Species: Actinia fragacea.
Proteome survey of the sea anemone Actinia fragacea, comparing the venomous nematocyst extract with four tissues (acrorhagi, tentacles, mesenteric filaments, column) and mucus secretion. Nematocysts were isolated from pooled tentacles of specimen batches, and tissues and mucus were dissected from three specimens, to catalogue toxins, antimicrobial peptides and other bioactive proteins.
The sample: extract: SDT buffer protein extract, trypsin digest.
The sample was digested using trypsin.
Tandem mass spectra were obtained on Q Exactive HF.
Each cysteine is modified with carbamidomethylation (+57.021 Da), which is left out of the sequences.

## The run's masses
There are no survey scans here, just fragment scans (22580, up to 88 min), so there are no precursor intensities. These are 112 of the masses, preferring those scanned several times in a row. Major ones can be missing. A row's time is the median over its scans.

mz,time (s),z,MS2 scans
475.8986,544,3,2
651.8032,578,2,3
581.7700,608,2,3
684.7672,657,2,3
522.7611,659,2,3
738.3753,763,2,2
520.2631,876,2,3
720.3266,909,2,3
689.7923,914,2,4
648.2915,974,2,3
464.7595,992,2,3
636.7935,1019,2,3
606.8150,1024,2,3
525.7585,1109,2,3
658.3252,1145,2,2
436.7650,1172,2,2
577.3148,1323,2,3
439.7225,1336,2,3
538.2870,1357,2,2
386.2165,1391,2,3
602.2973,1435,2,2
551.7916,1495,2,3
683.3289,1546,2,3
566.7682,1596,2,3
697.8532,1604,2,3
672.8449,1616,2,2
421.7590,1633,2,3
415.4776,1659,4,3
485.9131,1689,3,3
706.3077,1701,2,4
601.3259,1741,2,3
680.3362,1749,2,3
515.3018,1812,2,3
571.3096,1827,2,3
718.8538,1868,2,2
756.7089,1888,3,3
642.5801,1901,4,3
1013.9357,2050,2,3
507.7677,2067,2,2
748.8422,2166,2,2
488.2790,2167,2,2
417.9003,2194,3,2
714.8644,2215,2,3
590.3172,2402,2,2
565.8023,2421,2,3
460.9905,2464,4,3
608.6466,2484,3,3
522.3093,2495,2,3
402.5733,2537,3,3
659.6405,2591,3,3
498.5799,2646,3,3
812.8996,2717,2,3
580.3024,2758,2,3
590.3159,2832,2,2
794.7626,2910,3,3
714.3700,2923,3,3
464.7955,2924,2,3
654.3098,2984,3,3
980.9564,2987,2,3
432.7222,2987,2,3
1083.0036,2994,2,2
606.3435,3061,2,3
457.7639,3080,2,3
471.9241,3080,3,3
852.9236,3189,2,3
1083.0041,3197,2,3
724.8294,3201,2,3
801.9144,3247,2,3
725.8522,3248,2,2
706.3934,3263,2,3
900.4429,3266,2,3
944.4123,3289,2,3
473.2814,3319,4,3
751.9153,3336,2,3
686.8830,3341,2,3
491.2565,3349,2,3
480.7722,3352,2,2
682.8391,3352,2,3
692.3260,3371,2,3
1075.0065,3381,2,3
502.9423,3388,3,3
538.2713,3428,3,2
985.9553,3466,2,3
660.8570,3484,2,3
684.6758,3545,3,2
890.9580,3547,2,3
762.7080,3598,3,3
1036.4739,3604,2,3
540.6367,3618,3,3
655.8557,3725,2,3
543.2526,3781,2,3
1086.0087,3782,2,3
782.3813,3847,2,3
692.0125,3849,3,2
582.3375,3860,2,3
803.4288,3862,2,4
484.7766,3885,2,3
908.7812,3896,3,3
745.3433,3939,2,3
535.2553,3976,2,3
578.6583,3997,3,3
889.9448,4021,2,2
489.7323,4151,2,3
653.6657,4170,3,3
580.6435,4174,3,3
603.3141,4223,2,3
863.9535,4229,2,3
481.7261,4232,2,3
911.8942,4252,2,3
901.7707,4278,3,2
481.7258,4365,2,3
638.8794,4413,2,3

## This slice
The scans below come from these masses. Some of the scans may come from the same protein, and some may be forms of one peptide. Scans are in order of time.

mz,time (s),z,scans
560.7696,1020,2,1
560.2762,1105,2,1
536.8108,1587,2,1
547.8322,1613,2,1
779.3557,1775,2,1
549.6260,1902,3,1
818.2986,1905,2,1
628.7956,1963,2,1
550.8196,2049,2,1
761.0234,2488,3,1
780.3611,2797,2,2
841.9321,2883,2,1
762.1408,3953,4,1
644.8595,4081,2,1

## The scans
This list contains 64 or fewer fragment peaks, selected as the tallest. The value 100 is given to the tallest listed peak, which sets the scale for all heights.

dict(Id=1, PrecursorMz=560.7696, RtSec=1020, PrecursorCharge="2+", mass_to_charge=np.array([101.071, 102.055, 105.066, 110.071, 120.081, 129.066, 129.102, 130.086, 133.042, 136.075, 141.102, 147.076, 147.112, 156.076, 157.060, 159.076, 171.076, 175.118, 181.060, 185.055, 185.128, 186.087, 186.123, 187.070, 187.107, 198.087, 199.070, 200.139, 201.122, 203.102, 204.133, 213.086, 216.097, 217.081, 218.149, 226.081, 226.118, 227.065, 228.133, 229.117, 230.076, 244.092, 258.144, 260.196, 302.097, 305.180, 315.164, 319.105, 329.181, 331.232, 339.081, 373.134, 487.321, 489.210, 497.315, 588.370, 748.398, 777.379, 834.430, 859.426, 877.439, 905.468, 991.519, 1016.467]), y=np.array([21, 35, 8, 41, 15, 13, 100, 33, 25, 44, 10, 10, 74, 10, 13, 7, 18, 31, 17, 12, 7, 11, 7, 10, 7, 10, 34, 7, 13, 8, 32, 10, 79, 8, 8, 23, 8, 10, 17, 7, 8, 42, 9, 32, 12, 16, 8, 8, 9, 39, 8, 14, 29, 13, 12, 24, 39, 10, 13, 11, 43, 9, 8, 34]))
Leading candidate: NEECTGVAIK
Est. probability: 99%
Source protein: Integrin beta (LOC116295643, A0A6P8I3A9, Actinia tenebrosa)
Fragment ions:
ion	m/z
y1	147.112
y2	260.196
y3	331.232
y5	487.321
y6	588.370
y7	748.398
y8	877.439
b2	244.092
b3	373.134
y1-H2O	129.102
y1-NH3	130.086
y8-H2O	859.426
b2-H2O	226.081
b2-NH3	227.065
a2	216.097
int(GVA)	228.133
int(TGV)	258.144
int(CTG)	319.105
int(TGVA)	329.181
imm E	102.055
imm C(cam)	133.042

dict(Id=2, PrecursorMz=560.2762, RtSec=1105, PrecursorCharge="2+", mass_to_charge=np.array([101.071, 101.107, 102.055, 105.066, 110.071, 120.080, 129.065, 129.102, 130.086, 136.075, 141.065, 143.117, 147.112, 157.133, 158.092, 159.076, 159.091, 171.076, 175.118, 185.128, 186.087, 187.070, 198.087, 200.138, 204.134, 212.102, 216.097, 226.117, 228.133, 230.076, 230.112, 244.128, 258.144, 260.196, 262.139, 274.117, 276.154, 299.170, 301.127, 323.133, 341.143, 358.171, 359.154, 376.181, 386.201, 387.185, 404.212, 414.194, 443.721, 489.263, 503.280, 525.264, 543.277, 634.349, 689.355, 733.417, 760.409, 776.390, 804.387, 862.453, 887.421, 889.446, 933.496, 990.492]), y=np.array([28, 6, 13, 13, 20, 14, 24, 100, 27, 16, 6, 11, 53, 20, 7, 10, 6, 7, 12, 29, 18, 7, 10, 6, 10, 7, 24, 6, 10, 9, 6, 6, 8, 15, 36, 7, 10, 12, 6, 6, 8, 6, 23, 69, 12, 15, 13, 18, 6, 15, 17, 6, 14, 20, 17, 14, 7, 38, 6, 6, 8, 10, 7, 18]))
Leading candidate: GASQSWVQEK
Est. probability: 99%
Source protein: Nucleoprotein TPR-like isoform X1 (LOC116308293, A0A6P8J3F4, Actinia tenebrosa)
Fragment ions:
ion	m/z
y1	147.112
y2	276.154
y3	404.212
y4	503.280
y5	689.355
y6	776.390
b2	129.065
b3	216.097
y1-H2O	129.102
y1-NH3	130.086
y2-H2O	258.144
y3-H2O	386.201
y3-NH3	387.185
y7-NH3	887.421
y7-H2O^2	443.721
b3-H2O	198.087
a2	101.071
imm K	101.107
imm E	102.055
imm W	159.091

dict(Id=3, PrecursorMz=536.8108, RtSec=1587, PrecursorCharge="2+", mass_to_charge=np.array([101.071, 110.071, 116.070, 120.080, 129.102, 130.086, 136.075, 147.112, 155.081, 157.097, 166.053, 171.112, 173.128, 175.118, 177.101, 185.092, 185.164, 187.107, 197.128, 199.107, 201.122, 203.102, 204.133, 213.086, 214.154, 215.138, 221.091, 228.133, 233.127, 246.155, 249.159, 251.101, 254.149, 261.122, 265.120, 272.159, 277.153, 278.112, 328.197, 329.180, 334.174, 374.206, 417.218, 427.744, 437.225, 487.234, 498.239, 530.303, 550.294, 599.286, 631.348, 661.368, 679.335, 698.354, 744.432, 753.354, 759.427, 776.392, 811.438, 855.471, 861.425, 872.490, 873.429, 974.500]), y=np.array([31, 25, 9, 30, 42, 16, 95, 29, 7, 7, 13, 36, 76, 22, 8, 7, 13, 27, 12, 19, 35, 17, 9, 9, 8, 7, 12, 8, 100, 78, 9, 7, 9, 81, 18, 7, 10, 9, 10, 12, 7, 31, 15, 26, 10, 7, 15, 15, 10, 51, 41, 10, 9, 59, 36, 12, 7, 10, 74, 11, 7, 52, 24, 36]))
Leading candidate: TVQLTIQNR
Est. probability: 99%
Source protein: Large ribosomal subunit protein uL11 (LOC116308597, A0A6P8J5F6, Actinia tenebrosa)
Fragment ions:
ion	m/z
y1	175.118
y3	417.218
y4	530.303
y5	631.348
y6	744.432
y7	872.490
b2	201.122
b3	329.180
y7-NH3	855.471
y7-H2O^2	427.744
a2	173.128
imm Q	101.071

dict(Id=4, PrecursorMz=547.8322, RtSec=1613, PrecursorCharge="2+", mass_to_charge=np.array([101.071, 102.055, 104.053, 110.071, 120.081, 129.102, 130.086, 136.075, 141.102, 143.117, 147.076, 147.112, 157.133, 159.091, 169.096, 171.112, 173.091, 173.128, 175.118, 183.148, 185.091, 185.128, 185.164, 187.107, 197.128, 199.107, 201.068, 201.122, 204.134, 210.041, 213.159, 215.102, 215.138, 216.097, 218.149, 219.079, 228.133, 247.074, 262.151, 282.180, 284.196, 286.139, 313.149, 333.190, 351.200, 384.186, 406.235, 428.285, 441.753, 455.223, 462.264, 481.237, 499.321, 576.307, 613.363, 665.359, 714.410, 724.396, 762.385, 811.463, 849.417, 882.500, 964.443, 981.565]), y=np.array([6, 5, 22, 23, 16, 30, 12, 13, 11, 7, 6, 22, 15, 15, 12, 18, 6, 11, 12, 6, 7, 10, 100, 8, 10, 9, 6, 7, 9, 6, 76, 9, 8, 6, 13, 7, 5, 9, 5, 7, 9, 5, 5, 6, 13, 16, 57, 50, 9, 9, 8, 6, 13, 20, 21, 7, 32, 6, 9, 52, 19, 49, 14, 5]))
Leading candidate: IVAPTNAPIAK
Est. probability: 99%
Source protein: Beta-ureidopropionase (LOC116289666, A0A6P8HIQ9, Actinia tenebrosa)
Fragment ions:
ion	m/z
y1	147.112
y2	218.149
y4	428.285
y5	499.321
y6	613.363
y7	714.410
y8	811.463
y8^2	406.235
y9	882.500
y9^2	441.753
y10	981.565
b2	213.159
b3	284.196
y1-H2O	129.102
y1-NH3	130.086
y2-NH3	201.122
a2	185.164
int(AP-CO)	141.102
int(VA-CO)	143.117
int(IA-CO)	157.133
int(AP)	169.096
int(VA)	171.112
int(IA)	185.128
int(PT)	199.107
int(TN)	216.097
int(API)	282.180
int(PTN)	313.149
int(APTN)	384.186
int(PTNAP)	481.237

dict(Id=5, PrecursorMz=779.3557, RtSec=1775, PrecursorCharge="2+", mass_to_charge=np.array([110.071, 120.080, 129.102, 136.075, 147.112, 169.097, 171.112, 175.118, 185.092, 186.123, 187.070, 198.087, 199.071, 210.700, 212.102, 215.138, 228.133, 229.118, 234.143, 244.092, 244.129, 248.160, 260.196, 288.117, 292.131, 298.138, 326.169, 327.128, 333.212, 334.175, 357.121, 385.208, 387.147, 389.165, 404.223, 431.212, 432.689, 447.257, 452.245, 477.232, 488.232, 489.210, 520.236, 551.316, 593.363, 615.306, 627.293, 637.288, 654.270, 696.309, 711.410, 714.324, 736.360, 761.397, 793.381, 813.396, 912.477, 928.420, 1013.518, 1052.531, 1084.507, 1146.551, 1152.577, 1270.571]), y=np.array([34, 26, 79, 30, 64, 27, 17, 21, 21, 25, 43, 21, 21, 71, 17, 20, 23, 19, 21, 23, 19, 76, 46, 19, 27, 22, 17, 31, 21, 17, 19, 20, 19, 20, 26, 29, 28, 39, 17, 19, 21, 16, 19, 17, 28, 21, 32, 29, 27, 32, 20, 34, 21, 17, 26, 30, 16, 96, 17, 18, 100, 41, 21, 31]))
Leading candidate: EGTGEGVDVSSYETK
Est. probability: 90%
Source protein: Nucleoprotein TPR-like isoform X1 (LOC116308293, A0A6P8J3F4, Actinia tenebrosa)
Fragment ions:
ion	m/z
y1	147.112
y2	248.160
y5	627.293
y6	714.324
y7	813.396
y8	928.420
y10	1084.507
y12	1270.571
b2	187.070
b3	288.117
y1-H2O	129.102
y6-H2O	696.309
b4-H2O	327.128
int(GEG)	244.092
int(DVSS)	389.165
imm Y	136.075

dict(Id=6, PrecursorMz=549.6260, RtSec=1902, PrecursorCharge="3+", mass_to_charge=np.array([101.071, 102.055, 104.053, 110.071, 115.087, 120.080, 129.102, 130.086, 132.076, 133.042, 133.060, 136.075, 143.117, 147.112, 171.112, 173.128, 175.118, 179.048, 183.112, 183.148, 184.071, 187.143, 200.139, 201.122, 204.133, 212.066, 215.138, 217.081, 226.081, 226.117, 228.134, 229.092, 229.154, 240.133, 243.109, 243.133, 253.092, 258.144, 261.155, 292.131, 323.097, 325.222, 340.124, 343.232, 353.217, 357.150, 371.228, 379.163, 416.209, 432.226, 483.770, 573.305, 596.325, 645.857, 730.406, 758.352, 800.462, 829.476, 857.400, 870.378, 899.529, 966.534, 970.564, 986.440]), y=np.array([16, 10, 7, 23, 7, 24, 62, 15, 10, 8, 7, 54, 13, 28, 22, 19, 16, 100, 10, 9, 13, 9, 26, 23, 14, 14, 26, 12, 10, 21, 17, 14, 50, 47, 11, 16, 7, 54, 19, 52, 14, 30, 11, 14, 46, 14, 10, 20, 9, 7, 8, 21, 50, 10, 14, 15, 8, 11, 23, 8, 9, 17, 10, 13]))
Leading candidate: NNQVPQHVENLLNK
Est. probability: 99%
Source protein: Enolase 4 (LOC116292284, A0A6P8HHW2, Actinia tenebrosa)
Fragment ions:
ion	m/z
y1	147.112
y2	261.155
y6	730.406
y7	829.476
y8	966.534
y8^2	483.770
y10^2	596.325
y11^2	645.857
b2	229.092
b3	357.150
y1-H2O	129.102
y1-NH3	130.086
b2-NH3	212.066
b3-NH3	340.124
imm Q	101.071
imm E	102.055
imm H	110.071

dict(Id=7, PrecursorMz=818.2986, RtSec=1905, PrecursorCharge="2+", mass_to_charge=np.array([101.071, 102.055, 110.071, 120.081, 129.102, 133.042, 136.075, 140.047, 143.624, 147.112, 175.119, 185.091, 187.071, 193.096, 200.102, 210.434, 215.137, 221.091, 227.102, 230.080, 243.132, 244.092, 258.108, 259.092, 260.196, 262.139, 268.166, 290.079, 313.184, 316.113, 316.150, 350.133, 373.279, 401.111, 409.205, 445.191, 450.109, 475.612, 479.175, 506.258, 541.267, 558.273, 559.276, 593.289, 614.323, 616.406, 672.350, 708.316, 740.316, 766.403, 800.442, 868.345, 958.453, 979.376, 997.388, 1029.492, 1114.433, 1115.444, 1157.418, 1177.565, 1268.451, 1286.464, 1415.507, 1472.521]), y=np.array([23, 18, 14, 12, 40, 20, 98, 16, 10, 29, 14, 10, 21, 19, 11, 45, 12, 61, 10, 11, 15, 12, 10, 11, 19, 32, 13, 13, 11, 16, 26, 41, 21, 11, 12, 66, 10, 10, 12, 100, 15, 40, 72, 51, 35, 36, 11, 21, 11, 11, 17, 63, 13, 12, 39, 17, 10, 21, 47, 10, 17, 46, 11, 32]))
Leading candidate: YGEECECDSPFDK
Est. probability: 99%
Source protein: Integrin beta (LOC116295643, A0A6P8I3A9, Actinia tenebrosa)
Fragment ions:
ion	m/z
y1	147.112
y2	262.139
y3	409.205
y4	506.258
y5	593.289
y6	708.316
y7	868.345
y8	997.388
y9	1157.418
y10	1286.464
y11	1415.507
y12	1472.521
b2	221.091
b3	350.133
b4	479.175
y1-H2O	129.102
y8-H2O	979.376
y10-H2O	1268.451
a2	193.096
int(SP)	185.091
int(GE)	187.071
int(EE)	259.092
int(EC)	290.079
int(GEE)	316.113
int(CEC)	450.109
imm E	102.055
imm F	120.081
imm C(cam)	133.042
imm Y	136.075

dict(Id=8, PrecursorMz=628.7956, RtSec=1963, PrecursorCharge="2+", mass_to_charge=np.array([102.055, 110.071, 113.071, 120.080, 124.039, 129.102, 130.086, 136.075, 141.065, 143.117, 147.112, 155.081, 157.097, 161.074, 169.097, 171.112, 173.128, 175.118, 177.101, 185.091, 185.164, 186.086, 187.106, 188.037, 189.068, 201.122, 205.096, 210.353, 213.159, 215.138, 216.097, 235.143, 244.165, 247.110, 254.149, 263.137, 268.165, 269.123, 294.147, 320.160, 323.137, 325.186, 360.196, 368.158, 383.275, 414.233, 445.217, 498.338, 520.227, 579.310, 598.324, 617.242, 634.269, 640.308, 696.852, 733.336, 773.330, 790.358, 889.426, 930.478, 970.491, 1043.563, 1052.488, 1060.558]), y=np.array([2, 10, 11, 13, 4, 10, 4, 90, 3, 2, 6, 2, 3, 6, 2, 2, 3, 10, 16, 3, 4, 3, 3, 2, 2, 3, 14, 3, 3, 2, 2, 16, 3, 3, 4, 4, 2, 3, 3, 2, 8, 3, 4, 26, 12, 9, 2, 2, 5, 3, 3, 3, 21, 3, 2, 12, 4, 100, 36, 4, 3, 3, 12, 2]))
Leading candidate: GFYVGVNCGQR
Est. probability: 99%
Source protein: Integrin beta (LOC116295643, A0A6P8I3A9, Actinia tenebrosa)
Fragment ions:
ion	m/z
y1	175.118
y3	360.196
y4	520.227
y5	634.269
y6	733.336
y7	790.358
y8	889.426
y8^2	445.217
y9	1052.488
b2	205.096
b3	368.158
y5-NH3	617.242
y7-NH3	773.330
a2	177.101
int(VG-CO)	129.102
int(VG)	157.097
int(GQ)	186.086
int(YV-CO)	235.143
int(YV)	263.137
int(YVG)	320.160
imm F	120.080
imm Y	136.075

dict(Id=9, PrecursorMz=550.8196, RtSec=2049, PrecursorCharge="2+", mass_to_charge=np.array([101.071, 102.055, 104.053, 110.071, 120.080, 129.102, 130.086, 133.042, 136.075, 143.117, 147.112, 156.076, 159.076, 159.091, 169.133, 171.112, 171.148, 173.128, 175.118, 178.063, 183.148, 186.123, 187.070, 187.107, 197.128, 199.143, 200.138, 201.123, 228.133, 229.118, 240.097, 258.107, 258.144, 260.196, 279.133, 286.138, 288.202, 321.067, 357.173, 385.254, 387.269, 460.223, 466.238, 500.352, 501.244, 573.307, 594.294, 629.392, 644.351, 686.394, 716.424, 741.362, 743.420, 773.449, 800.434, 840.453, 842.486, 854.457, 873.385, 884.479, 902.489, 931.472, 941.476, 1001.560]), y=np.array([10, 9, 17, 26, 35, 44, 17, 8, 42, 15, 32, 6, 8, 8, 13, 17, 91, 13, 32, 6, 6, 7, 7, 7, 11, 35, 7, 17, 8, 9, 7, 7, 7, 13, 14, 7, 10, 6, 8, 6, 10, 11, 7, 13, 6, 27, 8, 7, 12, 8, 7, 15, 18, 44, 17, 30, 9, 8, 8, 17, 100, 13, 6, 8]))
Leading candidate: VVEGSEIVLR
Est. probability: 99%
Source protein: Hemicentin-2-like (LOC116307268, A0A6P8J0D6, Actinia tenebrosa)
Fragment ions:
ion	m/z
y1	175.118
y2	288.202
y3	387.269
y4	500.352
y5	629.392
y6	716.424
y7	773.449
y8	902.489
y9	1001.560
b2	199.143
y8-H2O	884.479
a2	171.148
int(VEG)	286.138
imm E	102.055

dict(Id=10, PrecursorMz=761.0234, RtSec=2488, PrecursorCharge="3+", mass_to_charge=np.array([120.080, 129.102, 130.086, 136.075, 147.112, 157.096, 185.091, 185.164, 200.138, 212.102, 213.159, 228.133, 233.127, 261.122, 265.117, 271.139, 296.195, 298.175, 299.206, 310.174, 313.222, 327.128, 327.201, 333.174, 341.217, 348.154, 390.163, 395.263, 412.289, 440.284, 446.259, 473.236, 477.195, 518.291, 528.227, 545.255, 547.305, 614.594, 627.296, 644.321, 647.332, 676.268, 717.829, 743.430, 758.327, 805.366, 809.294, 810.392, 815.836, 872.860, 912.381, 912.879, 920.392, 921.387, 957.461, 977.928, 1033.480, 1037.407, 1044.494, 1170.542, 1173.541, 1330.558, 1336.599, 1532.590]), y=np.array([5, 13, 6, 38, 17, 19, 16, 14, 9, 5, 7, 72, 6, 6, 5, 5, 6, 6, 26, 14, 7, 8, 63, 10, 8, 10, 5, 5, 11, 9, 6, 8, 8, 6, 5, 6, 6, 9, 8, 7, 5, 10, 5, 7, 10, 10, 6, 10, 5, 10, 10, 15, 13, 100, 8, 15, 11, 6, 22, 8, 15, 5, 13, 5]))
Leading candidate: GGIVIPNDGQCHLDSSGTYYK
Est. probability: 99%
Source protein: Integrin beta (LOC116295643, A0A6P8I3A9, Actinia tenebrosa)
Fragment ions:
ion	m/z
y1	147.112
y2	310.174
y3	473.236
y7	805.366
y8	920.392
y9	1033.480
y10	1170.542
y11	1330.558
y13^2	758.327
y14^2	815.836
y15^2	872.860
y16^2	921.387
y17^2	977.928
b3	228.133
b4	327.201
b5	440.284
y1-H2O	129.102
y1-NH3	130.086
y16-H2O^2	912.381
y16-NH3^2	912.879
a3	200.138
a4	299.206
a5	412.289
int(IV-CO)	185.164
int(PN)	212.102
int(IV)	213.159
int(TY)	265.117
int(PND)	327.128
imm Y	136.075

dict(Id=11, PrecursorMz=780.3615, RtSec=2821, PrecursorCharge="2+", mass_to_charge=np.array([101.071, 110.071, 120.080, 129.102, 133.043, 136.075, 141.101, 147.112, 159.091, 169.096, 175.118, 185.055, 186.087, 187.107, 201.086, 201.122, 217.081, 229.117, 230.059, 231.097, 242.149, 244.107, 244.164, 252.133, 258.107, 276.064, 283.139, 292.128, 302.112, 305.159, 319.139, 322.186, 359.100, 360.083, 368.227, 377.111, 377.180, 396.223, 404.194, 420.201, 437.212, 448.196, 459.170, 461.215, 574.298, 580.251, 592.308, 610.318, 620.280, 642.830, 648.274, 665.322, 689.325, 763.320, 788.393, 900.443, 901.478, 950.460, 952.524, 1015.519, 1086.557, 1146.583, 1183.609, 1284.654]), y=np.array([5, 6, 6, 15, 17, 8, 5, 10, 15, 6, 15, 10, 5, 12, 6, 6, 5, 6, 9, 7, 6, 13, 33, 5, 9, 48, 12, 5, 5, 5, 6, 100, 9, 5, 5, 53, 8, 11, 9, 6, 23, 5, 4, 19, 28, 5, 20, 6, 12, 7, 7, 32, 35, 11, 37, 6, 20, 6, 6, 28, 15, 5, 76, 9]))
Leading candidate: CDTPANLVDLGCPK
Est. probability: 99%
Source protein: Integrin beta (LOC116295643, A0A6P8I3A9, Actinia tenebrosa)
Fragment ions:
ion	m/z
y1	147.112
y2	244.164
y3	404.194
y4	461.215
y5	574.298
y6	689.325
y7	788.393
y8	901.478
y9	1015.519
y10	1086.557
y11	1183.609
y11^2	592.308
y12	1284.654
y12^2	642.830
b2	276.064
b3	377.111
y1-H2O	129.102
b3-H2O	359.100
a1	133.043
int(PA-CO)	141.101
int(PA)	169.096
int(AN)	186.087
int(DL-CO)	201.122
int(DT)	217.081
int(DL)	229.117
int(PAN)	283.139
int(PANL)	396.223
int(PANLVD)	610.318

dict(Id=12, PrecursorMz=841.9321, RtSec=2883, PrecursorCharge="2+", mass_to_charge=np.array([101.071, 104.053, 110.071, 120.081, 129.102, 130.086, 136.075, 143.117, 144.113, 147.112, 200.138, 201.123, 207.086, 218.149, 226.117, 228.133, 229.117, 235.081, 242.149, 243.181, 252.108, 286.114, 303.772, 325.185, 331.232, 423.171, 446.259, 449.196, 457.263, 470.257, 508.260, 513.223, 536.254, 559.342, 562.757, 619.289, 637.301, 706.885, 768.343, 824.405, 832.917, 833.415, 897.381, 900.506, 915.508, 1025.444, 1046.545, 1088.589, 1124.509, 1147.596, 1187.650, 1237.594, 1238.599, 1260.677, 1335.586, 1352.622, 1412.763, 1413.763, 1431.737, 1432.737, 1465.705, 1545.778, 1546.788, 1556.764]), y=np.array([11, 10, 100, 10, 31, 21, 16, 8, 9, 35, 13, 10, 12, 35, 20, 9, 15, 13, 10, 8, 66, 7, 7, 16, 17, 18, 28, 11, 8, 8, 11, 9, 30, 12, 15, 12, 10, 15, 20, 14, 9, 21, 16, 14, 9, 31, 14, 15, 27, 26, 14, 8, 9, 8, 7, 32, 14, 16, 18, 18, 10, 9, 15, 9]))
Leading candidate: HNGNITMEQVIDIAK
Est. probability: 99%
Source protein: Large ribosomal subunit protein uL11 (LOC116308597, A0A6P8J5F6, Actinia tenebrosa)
Fragment ions:
ion	m/z
y1	147.112
y2	218.149
y3	331.232
y4	446.259
y5	559.342
y8	915.508
y9	1046.545
y10	1147.596
y11	1260.677
y13	1431.737
y14	1545.778
b2	252.108
b4	423.171
b5	536.254
b6	637.301
b7	768.343
b8	897.381
b8^2	449.196
b9	1025.444
b9^2	513.223
b10	1124.509
b10^2	562.757
b11	1237.594
b12	1352.622
b13	1465.705
y1-H2O	129.102
y1-NH3	130.086
y2-H2O	200.138
y2-NH3	201.123
b2-NH3	235.081
b6-H2O	619.289
b12-NH3	1335.586
a5	508.260
p-H2O^2	832.917
p-NH3^2	833.415
int(NI)	228.133
int(ID)	229.117
int(NGN)	286.114
int(EQVI)	470.257
imm Q	101.071
imm M	104.053
imm H	110.071
b11 13C	1238.599
y13 13C	1432.737
y14 13C	1546.788

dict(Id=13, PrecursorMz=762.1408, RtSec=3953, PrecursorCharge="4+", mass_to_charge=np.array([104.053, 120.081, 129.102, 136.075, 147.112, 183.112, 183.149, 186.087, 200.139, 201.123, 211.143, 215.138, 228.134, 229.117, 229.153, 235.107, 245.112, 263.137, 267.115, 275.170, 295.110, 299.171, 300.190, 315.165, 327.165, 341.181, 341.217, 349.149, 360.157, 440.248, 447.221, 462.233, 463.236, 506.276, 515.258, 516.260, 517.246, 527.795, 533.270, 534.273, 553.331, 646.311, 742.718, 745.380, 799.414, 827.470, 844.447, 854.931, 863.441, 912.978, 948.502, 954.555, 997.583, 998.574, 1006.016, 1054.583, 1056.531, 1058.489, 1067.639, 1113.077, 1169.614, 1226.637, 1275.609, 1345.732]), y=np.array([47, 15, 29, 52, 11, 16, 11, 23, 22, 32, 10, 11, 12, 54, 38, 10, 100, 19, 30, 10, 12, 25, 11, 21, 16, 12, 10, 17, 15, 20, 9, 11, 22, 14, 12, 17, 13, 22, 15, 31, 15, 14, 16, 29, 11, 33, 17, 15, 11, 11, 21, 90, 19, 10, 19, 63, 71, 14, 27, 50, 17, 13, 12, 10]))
Leading candidate: LDMYANLLTDAVQHDYKPLVVNQEQK
Est. probability: 99%
Source protein: Beta-ureidopropionase (LOC116289666, A0A6P8HIQ9, Actinia tenebrosa)
Fragment ions:
ion	m/z
y1	147.112
y2	275.170
y5	646.311
y6	745.380
y7	844.447
y9	1054.583
y9^2	527.795
y11	1345.732
y13^2	799.414
y14^2	863.441
y15^2	912.978
y16^2	948.502
y17^2	1006.016
y18^2	1056.531
y19^2	1113.077
y20^2	1169.614
y21^2	1226.637
b2	229.117
b3	360.157
y1-H2O	129.102
y14-NH3^2	854.931
a2	201.123
int(PL-CO)	183.149
int(AN)	186.087
int(NL-CO)	200.139
int(PL)	211.143
int(LT)	215.138
int(NL)	228.134
int(YA)	235.107
int(MY-CO)	267.115
int(MY)	295.110
int(ANL)	299.171
int(NLL)	341.217
int(YAN)	349.149
int(YANL)	462.233
imm M	104.053
imm Y	136.075

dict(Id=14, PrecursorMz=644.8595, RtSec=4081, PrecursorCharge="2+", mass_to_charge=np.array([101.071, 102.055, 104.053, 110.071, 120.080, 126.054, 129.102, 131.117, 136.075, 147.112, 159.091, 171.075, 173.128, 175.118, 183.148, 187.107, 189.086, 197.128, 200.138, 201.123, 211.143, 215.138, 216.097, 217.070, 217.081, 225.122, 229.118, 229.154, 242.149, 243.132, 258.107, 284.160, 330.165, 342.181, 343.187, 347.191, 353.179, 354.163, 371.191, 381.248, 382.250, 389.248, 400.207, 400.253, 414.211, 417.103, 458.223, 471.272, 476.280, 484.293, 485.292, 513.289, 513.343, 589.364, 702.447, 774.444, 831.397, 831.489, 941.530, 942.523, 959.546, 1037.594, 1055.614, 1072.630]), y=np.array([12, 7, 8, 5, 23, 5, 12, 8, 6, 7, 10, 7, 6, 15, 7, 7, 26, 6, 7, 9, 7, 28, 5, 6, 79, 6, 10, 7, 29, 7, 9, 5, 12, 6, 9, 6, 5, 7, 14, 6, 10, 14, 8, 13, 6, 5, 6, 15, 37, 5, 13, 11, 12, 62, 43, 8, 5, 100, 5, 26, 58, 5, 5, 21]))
Leading candidate: SELQEILSTIR
Est. probability: 99%
Source protein: Nucleoprotein TPR-like isoform X1 (LOC116308293, A0A6P8J3F4, Actinia tenebrosa)
Fragment ions:
ion	m/z
y1	175.118
y3	389.248
y4	476.280
y5	589.364
y6	702.447
y7	831.489
y8	959.546
y9	1072.630
b2	217.081
b3	330.165
b4	458.223
y8-H2O	941.530
y8-NH3	942.523
y8-H2O^2	471.272
a2	189.086
int(LS-CO)	173.128
int(TI-H2O)	197.128
int(LS)	201.123
int(TI)	215.138
int(EL-H2O)	225.122
int(LQ)	242.149
int(EL)	243.132
int(QE)	258.107
int(ELQ-H2O)	353.179
int(ELQ)	371.191
imm Q	101.071
imm E	102.055

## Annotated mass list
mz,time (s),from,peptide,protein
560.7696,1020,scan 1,NEECTGVAIK,Integrin beta (A0A6P8I3A9)
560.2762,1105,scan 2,GASQSWVQEK,Nucleoprotein TPR-like isoform X1 (A0A6P8J3F4)
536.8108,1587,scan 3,TVQLTIQNR,Large ribosomal subunit protein uL11 (A0A6P8J5F6)
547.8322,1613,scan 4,IVAPTNAPIAK,Beta-ureidopropionase (A0A6P8HIQ9)
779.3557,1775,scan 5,EGTGEGVDVSSYETK,Nucleoprotein TPR-like isoform X1 (A0A6P8J3F4)
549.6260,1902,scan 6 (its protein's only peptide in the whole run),NNQVPQHVENLLNK,Enolase 4 (A0A6P8HHW2) (rests on one peptide)
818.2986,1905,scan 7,YGEECECDSPFDK,Integrin beta (A0A6P8I3A9)
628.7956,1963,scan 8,GFYVGVNCGQR,Integrin beta (A0A6P8I3A9)
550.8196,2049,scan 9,VVEGSEIVLR,Hemicentin-2-like (A0A6P8J0D6)
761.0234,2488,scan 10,GGIVIPNDGQCHLDSSGTYYK,Integrin beta (A0A6P8I3A9)
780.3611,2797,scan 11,CDTPANLVDLGCPK,Integrin beta (A0A6P8I3A9)
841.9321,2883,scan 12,HNGNITMEQVIDIAK,Large ribosomal subunit protein uL11 (A0A6P8J5F6)
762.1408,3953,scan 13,LDMYANLLTDAVQHDYKPLVVNQEQK,Beta-ureidopropionase (A0A6P8HIQ9)
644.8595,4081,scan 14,SELQEILSTIR,Nucleoprotein TPR-like isoform X1 (A0A6P8J3F4)

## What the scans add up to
- Scans 1, 7, 8, 10 and 11: 5 peptides of Integrin beta (LOC116295643, A0A6P8I3A9, Actinia tenebrosa). These scans cover residues 58-71, 270-290, 389-398, 476-488 and 564-574 of its 784 residues.
- Scans 2, 5 and 14: 3 peptides of Nucleoprotein TPR-like isoform X1 (LOC116308293, A0A6P8J3F4, Actinia tenebrosa). These scans cover residues 89-99, 181-190 and 549-563 of its 1472 residues.
- Scans 3 and 12: 2 peptides of Large ribosomal subunit protein uL11 (LOC116308597, A0A6P8J5F6, Actinia tenebrosa). These scans cover residues 59-67 and 100-114 of its 166 residues.
- Scans 4 and 13: 2 peptides of Beta-ureidopropionase (LOC116289666, A0A6P8HIQ9, Actinia tenebrosa). These scans cover residues 96-106 and 377-402 of its 402 residues.